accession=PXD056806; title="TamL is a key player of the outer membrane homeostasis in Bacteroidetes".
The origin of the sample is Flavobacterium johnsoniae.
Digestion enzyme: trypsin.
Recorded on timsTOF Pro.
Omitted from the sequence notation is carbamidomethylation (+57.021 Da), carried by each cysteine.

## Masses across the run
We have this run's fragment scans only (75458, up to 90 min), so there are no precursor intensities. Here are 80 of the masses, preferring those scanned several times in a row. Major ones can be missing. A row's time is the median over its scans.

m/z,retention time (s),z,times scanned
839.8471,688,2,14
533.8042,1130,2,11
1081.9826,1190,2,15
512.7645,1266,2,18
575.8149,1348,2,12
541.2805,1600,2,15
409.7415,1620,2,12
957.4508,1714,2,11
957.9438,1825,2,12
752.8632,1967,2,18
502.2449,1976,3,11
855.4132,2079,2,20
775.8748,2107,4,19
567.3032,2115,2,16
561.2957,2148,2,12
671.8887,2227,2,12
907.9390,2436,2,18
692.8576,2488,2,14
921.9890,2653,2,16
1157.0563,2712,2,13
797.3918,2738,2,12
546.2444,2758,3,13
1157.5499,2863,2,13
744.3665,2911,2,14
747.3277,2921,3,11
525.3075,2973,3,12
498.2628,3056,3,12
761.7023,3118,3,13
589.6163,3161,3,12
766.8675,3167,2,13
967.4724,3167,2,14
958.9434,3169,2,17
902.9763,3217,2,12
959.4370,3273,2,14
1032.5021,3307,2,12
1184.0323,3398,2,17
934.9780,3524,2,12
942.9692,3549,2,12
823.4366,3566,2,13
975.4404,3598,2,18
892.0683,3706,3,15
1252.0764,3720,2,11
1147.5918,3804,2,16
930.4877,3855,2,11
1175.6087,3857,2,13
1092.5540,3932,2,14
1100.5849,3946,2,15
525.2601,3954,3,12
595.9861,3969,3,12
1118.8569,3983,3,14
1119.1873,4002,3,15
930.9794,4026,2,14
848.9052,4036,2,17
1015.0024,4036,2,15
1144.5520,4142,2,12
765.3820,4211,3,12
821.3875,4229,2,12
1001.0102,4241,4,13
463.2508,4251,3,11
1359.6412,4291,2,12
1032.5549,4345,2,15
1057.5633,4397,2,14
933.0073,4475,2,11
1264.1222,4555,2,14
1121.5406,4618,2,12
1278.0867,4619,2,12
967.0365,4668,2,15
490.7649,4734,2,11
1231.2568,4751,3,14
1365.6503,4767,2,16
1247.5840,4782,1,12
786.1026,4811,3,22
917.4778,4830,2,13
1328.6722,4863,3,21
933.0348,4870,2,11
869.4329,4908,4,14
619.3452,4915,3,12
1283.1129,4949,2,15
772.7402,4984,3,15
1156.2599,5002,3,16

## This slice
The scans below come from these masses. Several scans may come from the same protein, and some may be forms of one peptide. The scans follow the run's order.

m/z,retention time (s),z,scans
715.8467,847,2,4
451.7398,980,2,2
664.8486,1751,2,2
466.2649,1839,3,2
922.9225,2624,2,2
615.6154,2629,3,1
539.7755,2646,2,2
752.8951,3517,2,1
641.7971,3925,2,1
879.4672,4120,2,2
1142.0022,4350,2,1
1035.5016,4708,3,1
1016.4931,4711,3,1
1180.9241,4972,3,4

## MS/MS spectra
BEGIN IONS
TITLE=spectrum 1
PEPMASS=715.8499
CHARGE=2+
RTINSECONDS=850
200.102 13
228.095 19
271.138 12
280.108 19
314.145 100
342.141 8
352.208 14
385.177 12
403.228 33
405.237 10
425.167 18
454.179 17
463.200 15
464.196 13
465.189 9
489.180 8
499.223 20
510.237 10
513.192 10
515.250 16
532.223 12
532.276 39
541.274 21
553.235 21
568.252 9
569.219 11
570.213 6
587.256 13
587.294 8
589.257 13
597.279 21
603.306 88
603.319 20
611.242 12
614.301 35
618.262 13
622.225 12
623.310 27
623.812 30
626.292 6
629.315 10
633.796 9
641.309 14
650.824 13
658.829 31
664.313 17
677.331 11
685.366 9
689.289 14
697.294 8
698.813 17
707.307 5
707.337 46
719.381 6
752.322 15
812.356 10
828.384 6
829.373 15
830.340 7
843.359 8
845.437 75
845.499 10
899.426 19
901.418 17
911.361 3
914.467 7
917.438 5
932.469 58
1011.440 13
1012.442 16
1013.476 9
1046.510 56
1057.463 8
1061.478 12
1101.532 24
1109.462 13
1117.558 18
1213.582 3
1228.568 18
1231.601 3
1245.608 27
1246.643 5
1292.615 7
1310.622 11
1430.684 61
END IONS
Identified fragments: {"403.23": "y4", "532.28": "y5", "603.31": "y6", "845.44": "y8", "932.47": "y9", "1046.51": "y10", "1117.56": "y11", "1245.61": "y12", "623.31": "y12++", "658.83": "y13++", "314.15": "b3", "385.18": "b4", "499.22": "b5", "828.38": "b8", "899.43": "b9", "515.25": "y5-NH3", "914.47": "y9-H2O", "1228.57": "y12-NH3", "614.30": "y12-H2O++", "568.25": "b6-H2O", "697.29": "b7-H2O", "1011.44": "b10-NH3", "707.34": "precursor-NH3++", "1430.68": "precursor", "200.10": "internal AQ", "271.14": "internal AQA", "623.81": "y12++ isotope", "1012.44": "b10-NH3 isotope"}
Matches:
#1 NAQANSEIAENAAK, almost certain, 99%
Protein: GldL (gldL, Q5EGM4)

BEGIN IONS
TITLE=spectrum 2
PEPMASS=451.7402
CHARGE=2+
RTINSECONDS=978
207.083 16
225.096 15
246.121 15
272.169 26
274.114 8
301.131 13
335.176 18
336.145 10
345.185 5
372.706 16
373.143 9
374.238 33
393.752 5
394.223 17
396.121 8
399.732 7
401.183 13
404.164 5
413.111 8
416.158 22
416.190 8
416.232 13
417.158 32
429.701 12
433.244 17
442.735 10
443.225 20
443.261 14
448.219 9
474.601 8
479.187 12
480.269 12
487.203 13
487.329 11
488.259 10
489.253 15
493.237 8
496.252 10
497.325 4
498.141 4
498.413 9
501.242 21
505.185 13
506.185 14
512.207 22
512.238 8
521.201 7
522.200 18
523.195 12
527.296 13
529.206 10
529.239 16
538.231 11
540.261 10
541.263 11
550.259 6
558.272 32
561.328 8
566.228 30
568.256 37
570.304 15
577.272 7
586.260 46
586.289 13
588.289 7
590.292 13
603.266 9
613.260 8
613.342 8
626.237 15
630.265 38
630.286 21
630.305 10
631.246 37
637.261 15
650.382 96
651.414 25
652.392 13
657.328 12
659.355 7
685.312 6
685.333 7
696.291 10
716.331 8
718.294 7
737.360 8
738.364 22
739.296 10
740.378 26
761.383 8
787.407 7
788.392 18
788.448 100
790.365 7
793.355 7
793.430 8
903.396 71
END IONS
Identified fragments: {"374.24": "y3", "487.33": "y4", "301.13": "b2", "416.16": "b3", "529.24": "b4", "512.21": "b4-NH3", "738.36": "b6-H2O", "442.74": "precursor-H2O++", "443.23": "precursor-NH3++"}
Matches:
#1 WNDLLNK, about even, 55%
Protein: CD-NTase associated protein 4-like DNA endonuclease domain-containing protein (Fjoh_1154, A5FKT7), if the peptide is right

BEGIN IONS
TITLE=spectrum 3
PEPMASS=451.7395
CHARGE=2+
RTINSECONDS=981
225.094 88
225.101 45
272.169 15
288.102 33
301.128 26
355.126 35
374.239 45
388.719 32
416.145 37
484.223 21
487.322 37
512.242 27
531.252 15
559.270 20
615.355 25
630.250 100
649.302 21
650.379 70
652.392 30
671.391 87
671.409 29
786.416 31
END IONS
Identified fragments: {"374.24": "y3", "487.32": "y4", "301.13": "b2"}
Matches:
#1 WNDLLNK, highly likely, 90%
Protein: CD-NTase associated protein 4-like DNA endonuclease domain-containing protein (Fjoh_1154, A5FKT7)

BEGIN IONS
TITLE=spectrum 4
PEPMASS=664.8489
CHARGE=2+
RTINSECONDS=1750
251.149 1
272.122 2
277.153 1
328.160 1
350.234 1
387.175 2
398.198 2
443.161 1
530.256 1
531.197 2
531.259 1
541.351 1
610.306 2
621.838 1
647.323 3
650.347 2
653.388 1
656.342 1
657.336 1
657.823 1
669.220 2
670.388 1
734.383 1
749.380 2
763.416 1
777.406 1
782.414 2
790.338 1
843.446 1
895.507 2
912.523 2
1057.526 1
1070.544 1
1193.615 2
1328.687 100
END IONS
Identified fragments: {"541.35": "y4", "912.52": "y7", "530.26": "b6", "1057.53": "b10", "782.41": "y6-NH3", "895.51": "y7-NH3", "656.34": "precursor-NH3++", "1328.69": "precursor"}
Matches:
#1 SAGSNLEELRPR, highly likely, 90%
Protein: Chalcone isomerase-like (SAMN05444388_103442, A0A1M7D2B4)

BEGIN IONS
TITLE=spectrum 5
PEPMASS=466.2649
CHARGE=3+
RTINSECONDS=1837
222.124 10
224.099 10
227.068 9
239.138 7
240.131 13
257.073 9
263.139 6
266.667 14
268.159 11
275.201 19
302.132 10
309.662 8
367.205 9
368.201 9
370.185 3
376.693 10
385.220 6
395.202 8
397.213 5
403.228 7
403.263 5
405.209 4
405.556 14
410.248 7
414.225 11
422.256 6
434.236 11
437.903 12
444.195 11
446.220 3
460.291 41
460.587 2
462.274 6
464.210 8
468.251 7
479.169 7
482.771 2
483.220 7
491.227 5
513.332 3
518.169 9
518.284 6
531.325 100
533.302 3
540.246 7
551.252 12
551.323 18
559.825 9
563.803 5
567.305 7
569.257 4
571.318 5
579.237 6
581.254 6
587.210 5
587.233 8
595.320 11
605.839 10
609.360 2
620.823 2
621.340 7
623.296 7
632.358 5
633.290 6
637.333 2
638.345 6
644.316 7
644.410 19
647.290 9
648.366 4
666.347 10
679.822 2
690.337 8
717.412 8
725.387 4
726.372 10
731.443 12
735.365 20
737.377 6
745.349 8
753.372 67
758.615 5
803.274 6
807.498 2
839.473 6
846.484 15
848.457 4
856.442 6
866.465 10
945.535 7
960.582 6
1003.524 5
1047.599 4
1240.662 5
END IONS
Identified fragments: {"403.26": "y3", "460.29": "y4", "531.33": "y5", "644.41": "y6", "731.44": "y7", "945.54": "y9", "551.32": "b6", "666.35": "b7", "753.37": "b8", "866.47": "b9", "434.24": "b5-H2O", "533.30": "b6-H2O", "735.37": "b8-H2O", "848.46": "b9-H2O", "725.39": "a8", "460.59": "precursor-NH3+++", "385.22": "internal AGQK"}
Matches:
#1 AISPT(-h2o)VDSIAGQKK, about even, 50%
#2 AIS(-h2o)PTVDSIAGQKK, less likely, 35%
These differ only in where the modification sits.
Protein: GldL (gldL, Q5EGM4)

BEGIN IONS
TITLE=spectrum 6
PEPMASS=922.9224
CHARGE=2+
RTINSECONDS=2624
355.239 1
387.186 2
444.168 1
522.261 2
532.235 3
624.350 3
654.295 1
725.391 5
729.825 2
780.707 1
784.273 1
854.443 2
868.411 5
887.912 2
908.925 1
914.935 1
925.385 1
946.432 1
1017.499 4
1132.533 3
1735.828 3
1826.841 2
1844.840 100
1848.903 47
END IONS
Identified fragments: {"624.35": "y5", "725.39": "y6", "854.44": "y7", "1017.50": "y8", "1132.53": "y9", "729.83": "y11++", "387.19": "b4", "532.24": "b5-H2O", "1844.84": "precursor"}
Matches:
#1 ASLDYYDYETGTYKR, highly likely, 90%
Protein: Hypothetical lipoprotein (Fjoh_1874, A5FIR7)

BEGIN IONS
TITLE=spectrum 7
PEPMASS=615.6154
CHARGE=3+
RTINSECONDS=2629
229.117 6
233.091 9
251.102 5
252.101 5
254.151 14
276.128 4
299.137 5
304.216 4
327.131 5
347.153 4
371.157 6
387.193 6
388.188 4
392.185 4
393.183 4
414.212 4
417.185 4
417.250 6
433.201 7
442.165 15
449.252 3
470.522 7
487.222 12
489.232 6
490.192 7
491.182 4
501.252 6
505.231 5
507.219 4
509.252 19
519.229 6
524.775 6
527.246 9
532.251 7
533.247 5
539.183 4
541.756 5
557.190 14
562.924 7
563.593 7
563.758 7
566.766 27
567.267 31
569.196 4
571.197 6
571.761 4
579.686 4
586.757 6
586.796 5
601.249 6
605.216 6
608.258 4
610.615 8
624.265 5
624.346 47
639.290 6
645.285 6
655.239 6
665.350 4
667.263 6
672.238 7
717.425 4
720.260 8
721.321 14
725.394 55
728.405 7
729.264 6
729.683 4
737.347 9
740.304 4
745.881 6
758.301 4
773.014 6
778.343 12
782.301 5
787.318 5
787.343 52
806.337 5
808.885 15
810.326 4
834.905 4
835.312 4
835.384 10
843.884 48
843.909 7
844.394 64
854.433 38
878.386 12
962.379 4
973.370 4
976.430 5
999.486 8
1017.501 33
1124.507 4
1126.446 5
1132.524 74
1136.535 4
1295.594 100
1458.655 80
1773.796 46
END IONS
Same neutral mass as scan 6, at another charge and at about the same time. Recurring here: that scan's y5, y6, y7, y8 and y9.
Identified fragments: {"624.35": "y5", "725.39": "y6", "854.43": "y7", "1017.50": "y8", "509.25": "y8++", "1132.52": "y9", "566.77": "y9++", "1295.59": "y10", "1458.66": "y11", "787.34": "y12++", "843.88": "y13++", "562.92": "y13+++", "1773.80": "y14", "449.25": "y3-NH3", "999.49": "y8-H2O", "639.29": "y10-H2O++", "721.32": "y11-NH3++", "778.34": "y12-H2O++", "254.15": "b3-H2O", "810.33": "b7-H2O", "229.12": "internal LD", "299.14": "internal YY-CO", "327.13": "internal YY", "557.19": "internal DYYD", "567.27": "y9++ isotope"}
Matches:
#1 ASLDYYDYETGTYKR, almost certain, 99%
Protein: Hypothetical lipoprotein (Fjoh_1874, A5FIR7)

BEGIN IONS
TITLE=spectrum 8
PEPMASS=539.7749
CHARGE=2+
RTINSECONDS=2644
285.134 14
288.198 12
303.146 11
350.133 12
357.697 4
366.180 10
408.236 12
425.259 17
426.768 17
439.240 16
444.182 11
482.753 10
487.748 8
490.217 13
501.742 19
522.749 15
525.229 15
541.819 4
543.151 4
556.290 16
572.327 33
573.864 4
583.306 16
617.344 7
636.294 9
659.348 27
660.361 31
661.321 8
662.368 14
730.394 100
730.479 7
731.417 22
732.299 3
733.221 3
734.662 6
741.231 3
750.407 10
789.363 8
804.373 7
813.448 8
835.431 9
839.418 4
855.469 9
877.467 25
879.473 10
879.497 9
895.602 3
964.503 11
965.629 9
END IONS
Identified fragments: {"288.20": "y2", "425.26": "y3", "572.33": "y4", "730.39": "y6", "877.47": "y7", "439.24": "y7++", "964.50": "y8", "482.75": "y8++", "408.24": "y3-NH3"}
Matches:
#1 NSFASFHIR, almost certain, 99%
Protein: DUF4870 domain-containing protein (SAMN05444388_105192, A0A1M5P0H6)

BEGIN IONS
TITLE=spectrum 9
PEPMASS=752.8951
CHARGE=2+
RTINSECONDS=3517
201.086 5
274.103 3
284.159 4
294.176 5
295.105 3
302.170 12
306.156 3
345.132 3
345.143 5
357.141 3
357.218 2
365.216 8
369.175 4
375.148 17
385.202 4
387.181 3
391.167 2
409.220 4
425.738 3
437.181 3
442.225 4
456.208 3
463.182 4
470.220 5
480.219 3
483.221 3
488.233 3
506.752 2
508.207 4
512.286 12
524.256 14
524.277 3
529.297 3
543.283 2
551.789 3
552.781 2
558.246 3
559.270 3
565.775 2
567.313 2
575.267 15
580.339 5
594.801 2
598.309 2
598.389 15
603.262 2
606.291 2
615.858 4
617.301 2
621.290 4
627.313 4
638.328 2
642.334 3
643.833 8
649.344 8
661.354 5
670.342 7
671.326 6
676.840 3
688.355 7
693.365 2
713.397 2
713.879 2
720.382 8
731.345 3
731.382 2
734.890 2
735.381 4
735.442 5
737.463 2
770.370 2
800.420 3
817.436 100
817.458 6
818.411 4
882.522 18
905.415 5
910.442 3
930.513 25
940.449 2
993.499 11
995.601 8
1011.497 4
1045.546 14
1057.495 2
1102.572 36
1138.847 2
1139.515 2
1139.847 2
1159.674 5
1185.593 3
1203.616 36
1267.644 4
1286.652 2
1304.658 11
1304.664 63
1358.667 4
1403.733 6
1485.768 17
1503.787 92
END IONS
Identified fragments: {"365.22": "y3", "512.29": "y4", "649.34": "y5", "720.38": "y6", "817.44": "y7", "409.22": "y7++", "930.51": "y8", "1045.55": "y9", "1102.57": "y10", "551.79": "y10++", "1203.62": "y11", "1304.66": "y12", "1403.73": "y13", "302.17": "b3", "575.27": "b6", "688.36": "b7", "993.50": "b10", "1358.67": "b13", "1185.59": "y11-H2O", "1286.65": "y12-H2O", "643.83": "y12-H2O++", "693.37": "y13-H2O++", "284.16": "b3-H2O", "442.23": "b5-H2O", "670.34": "b7-H2O", "274.10": "internal TGD", "306.16": "internal PAH", "375.15": "internal TTGD", "671.33": "internal PAHFAF"}
Matches:
#1 TVTTGDIPAHFAFK, almost certain, 99%
Protein: Hypothetical lipoprotein (Fjoh_1874, A5FIR7)

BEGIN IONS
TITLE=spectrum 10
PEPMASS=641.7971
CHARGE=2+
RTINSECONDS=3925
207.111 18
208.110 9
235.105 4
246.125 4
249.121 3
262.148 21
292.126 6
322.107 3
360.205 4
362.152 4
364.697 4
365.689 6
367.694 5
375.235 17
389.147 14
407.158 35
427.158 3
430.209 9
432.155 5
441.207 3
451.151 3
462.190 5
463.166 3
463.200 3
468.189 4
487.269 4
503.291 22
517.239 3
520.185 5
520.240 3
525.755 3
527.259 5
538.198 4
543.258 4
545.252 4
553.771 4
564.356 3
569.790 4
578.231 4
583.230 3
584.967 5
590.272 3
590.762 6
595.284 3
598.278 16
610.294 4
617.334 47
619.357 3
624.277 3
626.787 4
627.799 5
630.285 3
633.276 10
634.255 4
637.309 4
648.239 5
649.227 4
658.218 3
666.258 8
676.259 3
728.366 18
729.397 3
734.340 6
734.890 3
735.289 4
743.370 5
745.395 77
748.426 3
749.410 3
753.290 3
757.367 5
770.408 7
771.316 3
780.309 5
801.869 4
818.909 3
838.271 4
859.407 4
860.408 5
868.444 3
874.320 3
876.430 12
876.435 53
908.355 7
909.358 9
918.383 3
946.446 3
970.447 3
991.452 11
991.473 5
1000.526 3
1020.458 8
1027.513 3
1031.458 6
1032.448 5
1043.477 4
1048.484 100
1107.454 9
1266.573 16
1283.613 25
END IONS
Identified fragments: no ion series assigned
Matches: no peptide assigned

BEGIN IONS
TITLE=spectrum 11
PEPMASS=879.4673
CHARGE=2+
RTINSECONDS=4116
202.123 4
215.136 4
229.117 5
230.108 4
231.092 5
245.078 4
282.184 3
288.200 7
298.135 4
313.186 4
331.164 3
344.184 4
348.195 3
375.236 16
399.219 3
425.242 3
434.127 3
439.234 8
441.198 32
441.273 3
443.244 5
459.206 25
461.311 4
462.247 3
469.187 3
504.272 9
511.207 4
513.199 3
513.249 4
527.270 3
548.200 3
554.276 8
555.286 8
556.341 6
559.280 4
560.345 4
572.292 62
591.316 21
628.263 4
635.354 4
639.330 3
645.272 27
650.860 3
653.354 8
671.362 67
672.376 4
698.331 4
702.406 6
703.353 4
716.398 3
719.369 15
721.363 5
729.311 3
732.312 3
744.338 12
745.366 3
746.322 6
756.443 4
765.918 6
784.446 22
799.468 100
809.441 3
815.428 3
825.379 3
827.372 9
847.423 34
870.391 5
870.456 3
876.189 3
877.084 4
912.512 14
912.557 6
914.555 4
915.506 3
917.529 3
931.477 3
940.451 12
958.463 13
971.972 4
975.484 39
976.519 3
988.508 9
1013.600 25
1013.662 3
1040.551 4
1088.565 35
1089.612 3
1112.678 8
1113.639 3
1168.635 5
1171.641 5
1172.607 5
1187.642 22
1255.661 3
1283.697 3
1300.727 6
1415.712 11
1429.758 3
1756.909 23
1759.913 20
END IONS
Identified fragments: no ion series assigned
Matches: no confident match
Part of the spectrum fits: DITEIVIQQQSESLR, charge 2, m/z 879.97; its peaks: b2 229.12, y3 375.24, b4 459.21, b5 572.29, b6 671.36, y6 719.37, b7 784.45, y7 847.42, y8 975.48, y9 1088.57, y10 1187.64, b11 1255.66, y11 1300.73, y12 1429.76

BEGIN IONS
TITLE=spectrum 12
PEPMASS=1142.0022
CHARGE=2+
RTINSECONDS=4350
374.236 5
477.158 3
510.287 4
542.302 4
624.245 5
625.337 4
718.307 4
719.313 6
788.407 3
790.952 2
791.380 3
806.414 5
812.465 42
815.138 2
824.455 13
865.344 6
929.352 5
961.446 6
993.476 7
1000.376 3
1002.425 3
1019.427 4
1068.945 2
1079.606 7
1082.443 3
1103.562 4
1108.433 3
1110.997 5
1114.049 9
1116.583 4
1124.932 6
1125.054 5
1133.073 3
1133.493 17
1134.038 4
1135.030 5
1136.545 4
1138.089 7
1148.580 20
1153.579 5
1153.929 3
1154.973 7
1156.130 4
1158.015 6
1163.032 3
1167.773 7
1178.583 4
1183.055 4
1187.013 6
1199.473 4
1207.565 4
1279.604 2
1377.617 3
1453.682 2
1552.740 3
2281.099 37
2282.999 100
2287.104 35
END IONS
Identified fragments: {"510.29": "y4", "824.46": "y7", "624.25": "b5", "929.35": "b8", "1000.38": "b9", "1199.47": "b11", "865.34": "b8-CH4SO", "1133.49": "precursor-NH3++", "2283.00": "precursor"}
Matches:
#1 YAEEMSM(ox)AAAQMESLNSLYK, more likely than not, 80%
#2 YAEEM(ox)SMAAAQMESLNSLYK, less likely, 10%
These differ only in where the modification sits.
Protein: GldL (gldL, Q5EGM4)

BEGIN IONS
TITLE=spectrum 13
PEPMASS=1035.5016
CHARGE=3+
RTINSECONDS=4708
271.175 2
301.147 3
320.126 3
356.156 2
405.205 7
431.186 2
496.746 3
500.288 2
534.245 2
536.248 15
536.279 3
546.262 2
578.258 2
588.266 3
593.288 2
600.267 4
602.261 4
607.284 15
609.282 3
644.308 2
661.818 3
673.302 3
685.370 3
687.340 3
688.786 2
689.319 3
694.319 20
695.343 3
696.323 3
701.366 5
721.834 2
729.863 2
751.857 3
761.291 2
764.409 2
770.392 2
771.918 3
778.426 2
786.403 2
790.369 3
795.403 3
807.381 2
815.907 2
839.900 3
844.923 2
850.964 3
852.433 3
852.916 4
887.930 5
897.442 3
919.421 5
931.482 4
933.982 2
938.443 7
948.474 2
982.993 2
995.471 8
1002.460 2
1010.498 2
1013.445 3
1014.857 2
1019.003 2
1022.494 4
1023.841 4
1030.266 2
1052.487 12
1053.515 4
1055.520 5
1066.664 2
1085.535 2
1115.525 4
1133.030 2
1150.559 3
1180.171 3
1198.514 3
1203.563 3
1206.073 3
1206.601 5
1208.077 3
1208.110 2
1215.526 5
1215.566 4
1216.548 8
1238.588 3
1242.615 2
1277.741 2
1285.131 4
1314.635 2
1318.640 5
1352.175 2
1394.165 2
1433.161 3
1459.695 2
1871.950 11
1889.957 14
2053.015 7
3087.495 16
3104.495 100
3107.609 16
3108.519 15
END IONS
Identified fragments: {"405.21": "y4", "536.25": "y5", "607.28": "y6", "694.32": "y7", "938.44": "y9", "995.47": "y10", "1052.49": "y11", "1215.57": "y12", "1314.64": "y13", "701.37": "b6", "919.42": "b8", "546.26": "b10++", "1318.64": "b12", "695.34": "b13++", "795.40": "b15++", "852.43": "b16++", "1889.96": "b18", "2053.02": "b19", "1055.52": "b20++", "1206.07": "b23++", "1285.13": "b25++", "1394.17": "b27++", "301.15": "y3-NH3", "790.37": "y8-NH3", "1198.51": "y12-NH3", "1150.56": "y23-NH3++", "770.39": "b7-H2O", "1002.46": "b9-H2O", "1459.70": "b14-NH3", "729.86": "b14-H2O++", "786.40": "b15-H2O++", "1871.95": "b18-H2O", "3104.50": "precursor", "320.13": "internal SMT"}
Matches:
#1 LKEQMASMTANIASLNSVYGGMLSAMSNKG, almost certain, 99%
Protein: GldL (gldL, Q5EGM4)

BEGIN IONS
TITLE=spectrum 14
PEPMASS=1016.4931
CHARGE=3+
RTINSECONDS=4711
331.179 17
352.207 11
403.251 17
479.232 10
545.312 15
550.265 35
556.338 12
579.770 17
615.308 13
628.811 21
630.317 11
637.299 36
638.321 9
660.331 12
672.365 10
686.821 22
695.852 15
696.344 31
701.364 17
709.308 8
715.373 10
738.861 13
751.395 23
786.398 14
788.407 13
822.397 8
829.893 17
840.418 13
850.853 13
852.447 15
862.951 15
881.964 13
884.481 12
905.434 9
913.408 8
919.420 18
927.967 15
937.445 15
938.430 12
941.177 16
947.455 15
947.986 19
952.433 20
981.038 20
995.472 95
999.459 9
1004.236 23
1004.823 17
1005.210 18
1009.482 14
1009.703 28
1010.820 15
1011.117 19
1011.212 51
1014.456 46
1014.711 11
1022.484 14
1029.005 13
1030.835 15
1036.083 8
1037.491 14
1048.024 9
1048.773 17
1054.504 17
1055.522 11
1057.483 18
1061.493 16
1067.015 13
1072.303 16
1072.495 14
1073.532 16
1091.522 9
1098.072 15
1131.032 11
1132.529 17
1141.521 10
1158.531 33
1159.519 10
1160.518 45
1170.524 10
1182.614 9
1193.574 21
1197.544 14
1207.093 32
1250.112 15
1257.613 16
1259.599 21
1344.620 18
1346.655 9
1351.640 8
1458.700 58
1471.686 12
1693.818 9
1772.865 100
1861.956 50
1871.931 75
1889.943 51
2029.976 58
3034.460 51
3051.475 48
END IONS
Relative to scan 13, this peptide measures about 57.03 Da lighter. Recurring here: that scan's b6, b8, b18 and b20++. Moved by the same mass: that scan's y5 to 479.23 (y4 here), y6 to 550.27 (y5 here), y7 to 637.30 (y6 here), y10 to 938.43 (y9 here), y11 to 995.47 (y10 here).
Identified fragments: {"479.23": "y4", "550.27": "y5", "637.30": "y6", "938.43": "y9", "995.47": "y10", "1158.53": "y11", "579.77": "y11++", "1257.61": "y12", "1344.62": "y13", "1458.70": "y14", "829.89": "y16++", "630.32": "b5", "701.36": "b6", "788.41": "b7", "919.42": "b8", "1091.52": "b10", "738.86": "b14++", "1889.94": "b18", "1055.52": "b20++", "1141.52": "y11-NH3", "1073.53": "b10-H2O", "686.82": "b13-NH3++", "786.40": "b15-H2O++", "1772.87": "b17-H2O", "1871.93": "b18-H2O", "1861.96": "a18", "1010.82": "precursor-NH3+++"}
Matches:
#1 LKEQMASMTANIASLNSVYGGMLSAMSNK, almost certain, 99%
Protein: GldL (gldL, Q5EGM4)

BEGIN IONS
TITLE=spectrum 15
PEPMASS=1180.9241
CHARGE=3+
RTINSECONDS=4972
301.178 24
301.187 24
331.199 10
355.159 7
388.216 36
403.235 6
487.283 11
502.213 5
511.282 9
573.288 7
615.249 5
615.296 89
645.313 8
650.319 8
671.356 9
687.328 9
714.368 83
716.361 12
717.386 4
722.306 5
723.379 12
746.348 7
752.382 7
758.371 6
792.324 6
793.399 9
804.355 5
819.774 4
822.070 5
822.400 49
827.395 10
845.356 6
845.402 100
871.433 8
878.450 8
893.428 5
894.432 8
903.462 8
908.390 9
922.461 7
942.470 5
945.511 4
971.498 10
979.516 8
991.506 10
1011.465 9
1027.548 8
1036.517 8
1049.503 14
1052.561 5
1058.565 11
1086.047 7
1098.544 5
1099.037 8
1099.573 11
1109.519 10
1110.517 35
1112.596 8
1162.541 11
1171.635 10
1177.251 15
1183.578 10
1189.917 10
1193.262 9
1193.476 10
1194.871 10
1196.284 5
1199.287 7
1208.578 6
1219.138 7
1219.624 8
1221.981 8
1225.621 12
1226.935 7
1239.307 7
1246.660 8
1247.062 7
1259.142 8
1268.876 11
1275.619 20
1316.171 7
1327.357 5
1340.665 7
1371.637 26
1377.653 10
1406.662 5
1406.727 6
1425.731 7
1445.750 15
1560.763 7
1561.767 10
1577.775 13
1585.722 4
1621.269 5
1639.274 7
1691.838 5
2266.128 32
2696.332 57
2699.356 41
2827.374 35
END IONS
Identified fragments: {"301.19": "y3", "388.22": "y4", "487.28": "y5", "822.40": "y8", "893.43": "y9", "1109.52": "y11", "1208.58": "y12", "1371.64": "y13", "2266.13": "y22", "2696.33": "y26", "2827.37": "y27", "502.21": "b5", "615.30": "b6", "714.37": "b7", "845.40": "b8", "942.47": "b9", "1162.54": "b11", "1275.62": "b12", "1445.75": "b14", "1560.76": "b15", "355.16": "b4-H2O", "827.40": "b8-H2O", "1561.77": "b15 isotope"}
Matches:
#1 AVSDEIVMPYGIAVDPVSLNVYVTDAGDYVSPGK, almost certain, 99%
Protein: Hypothetical lipoprotein (Fjoh_1874, A5FIR7)

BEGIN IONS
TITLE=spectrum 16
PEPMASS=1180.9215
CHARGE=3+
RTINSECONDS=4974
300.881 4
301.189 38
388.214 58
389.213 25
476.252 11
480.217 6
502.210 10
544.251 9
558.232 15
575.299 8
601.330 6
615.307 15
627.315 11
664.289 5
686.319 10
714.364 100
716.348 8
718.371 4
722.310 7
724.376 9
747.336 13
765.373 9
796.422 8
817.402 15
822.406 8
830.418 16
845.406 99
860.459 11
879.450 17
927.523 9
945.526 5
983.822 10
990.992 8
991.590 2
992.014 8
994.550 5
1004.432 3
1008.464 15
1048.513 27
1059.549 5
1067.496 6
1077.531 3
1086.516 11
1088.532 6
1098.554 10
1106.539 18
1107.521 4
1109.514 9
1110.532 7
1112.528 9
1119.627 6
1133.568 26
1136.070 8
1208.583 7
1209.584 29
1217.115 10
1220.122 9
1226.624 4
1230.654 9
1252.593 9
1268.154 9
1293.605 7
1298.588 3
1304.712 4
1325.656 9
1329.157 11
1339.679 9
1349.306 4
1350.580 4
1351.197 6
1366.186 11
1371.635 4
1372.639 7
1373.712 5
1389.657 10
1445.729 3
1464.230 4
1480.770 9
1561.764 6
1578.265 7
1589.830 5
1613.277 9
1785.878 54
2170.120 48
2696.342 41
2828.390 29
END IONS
The same precursor as scan 15 and at about the same time. Shared peaks include scan 15's b14, y3, y4, y8, y11, y12, y13 and y26.
Identified fragments: {"301.19": "y3", "388.21": "y4", "765.37": "y7", "822.41": "y8", "1008.46": "y10", "1109.51": "y11", "1208.58": "y12", "1371.64": "y13", "686.32": "y13++", "990.99": "y19++", "1048.51": "y20++", "1133.57": "y22++", "2696.34": "y26", "502.21": "b5", "615.31": "b6", "714.36": "b7", "845.41": "b8", "1445.73": "b14", "2170.12": "b21", "1339.68": "y26-H2O++", "476.25": "internal NVYV", "601.33": "internal PYGIAV", "1372.64": "y13 isotope"}
Matches:
#1 AVSDEIVMPYGIAVDPVSLNVYVTDAGDYVSPGK, highly likely, 90%
Protein: Hypothetical lipoprotein (Fjoh_1874, A5FIR7)

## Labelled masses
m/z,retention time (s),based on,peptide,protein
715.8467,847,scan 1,NAQANSEIAENAAK,gldL
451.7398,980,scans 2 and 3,WNDLLNK,CD-NTase associated protein 4-like DNA endonuclease domain-containing protein (A5FKT7)
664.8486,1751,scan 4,SAGSNLEELRPR,Chalcone isomerase-like (A0A1M7D2B4)
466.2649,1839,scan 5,AISPT(-h2o)VDSIAGQKK (site uncertain),gldL
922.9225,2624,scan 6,ASLDYYDYETGTYKR,Hypothetical lipoprotein (A5FIR7)
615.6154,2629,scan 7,ASLDYYDYETGTYKR,Hypothetical lipoprotein (A5FIR7)
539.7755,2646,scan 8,NSFASFHIR,DUF4870 domain-containing protein (A0A1M5P0H6)
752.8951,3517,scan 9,TVTTGDIPAHFAFK,Hypothetical lipoprotein (A5FIR7)
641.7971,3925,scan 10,unknown,-
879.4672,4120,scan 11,unknown,-
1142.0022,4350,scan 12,YAEEMSM(ox)AAAQMESLNSLYK (site uncertain),gldL
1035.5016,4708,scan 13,LKEQMASMTANIASLNSVYGGMLSAMSNKG,gldL
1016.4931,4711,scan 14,LKEQMASMTANIASLNSVYGGMLSAMSNK,gldL
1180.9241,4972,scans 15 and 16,AVSDEIVMPYGIAVDPVSLNVYVTDAGDYVSPGK,Hypothetical lipoprotein (A5FIR7)

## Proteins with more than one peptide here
- Scans 1, 5, 12, 13 and 14: 5 peptides of GldL (gldL, Q5EGM4). These scans cover residues 130-163 and 172-215 of its 215 residues.
- Scans 6, 7, 9, 15 and 16: 3 peptides of Hypothetical lipoprotein (Fjoh_1874, A5FIR7). These scans cover residues 59-73, 318-351 and 364-377 of its 385 residues.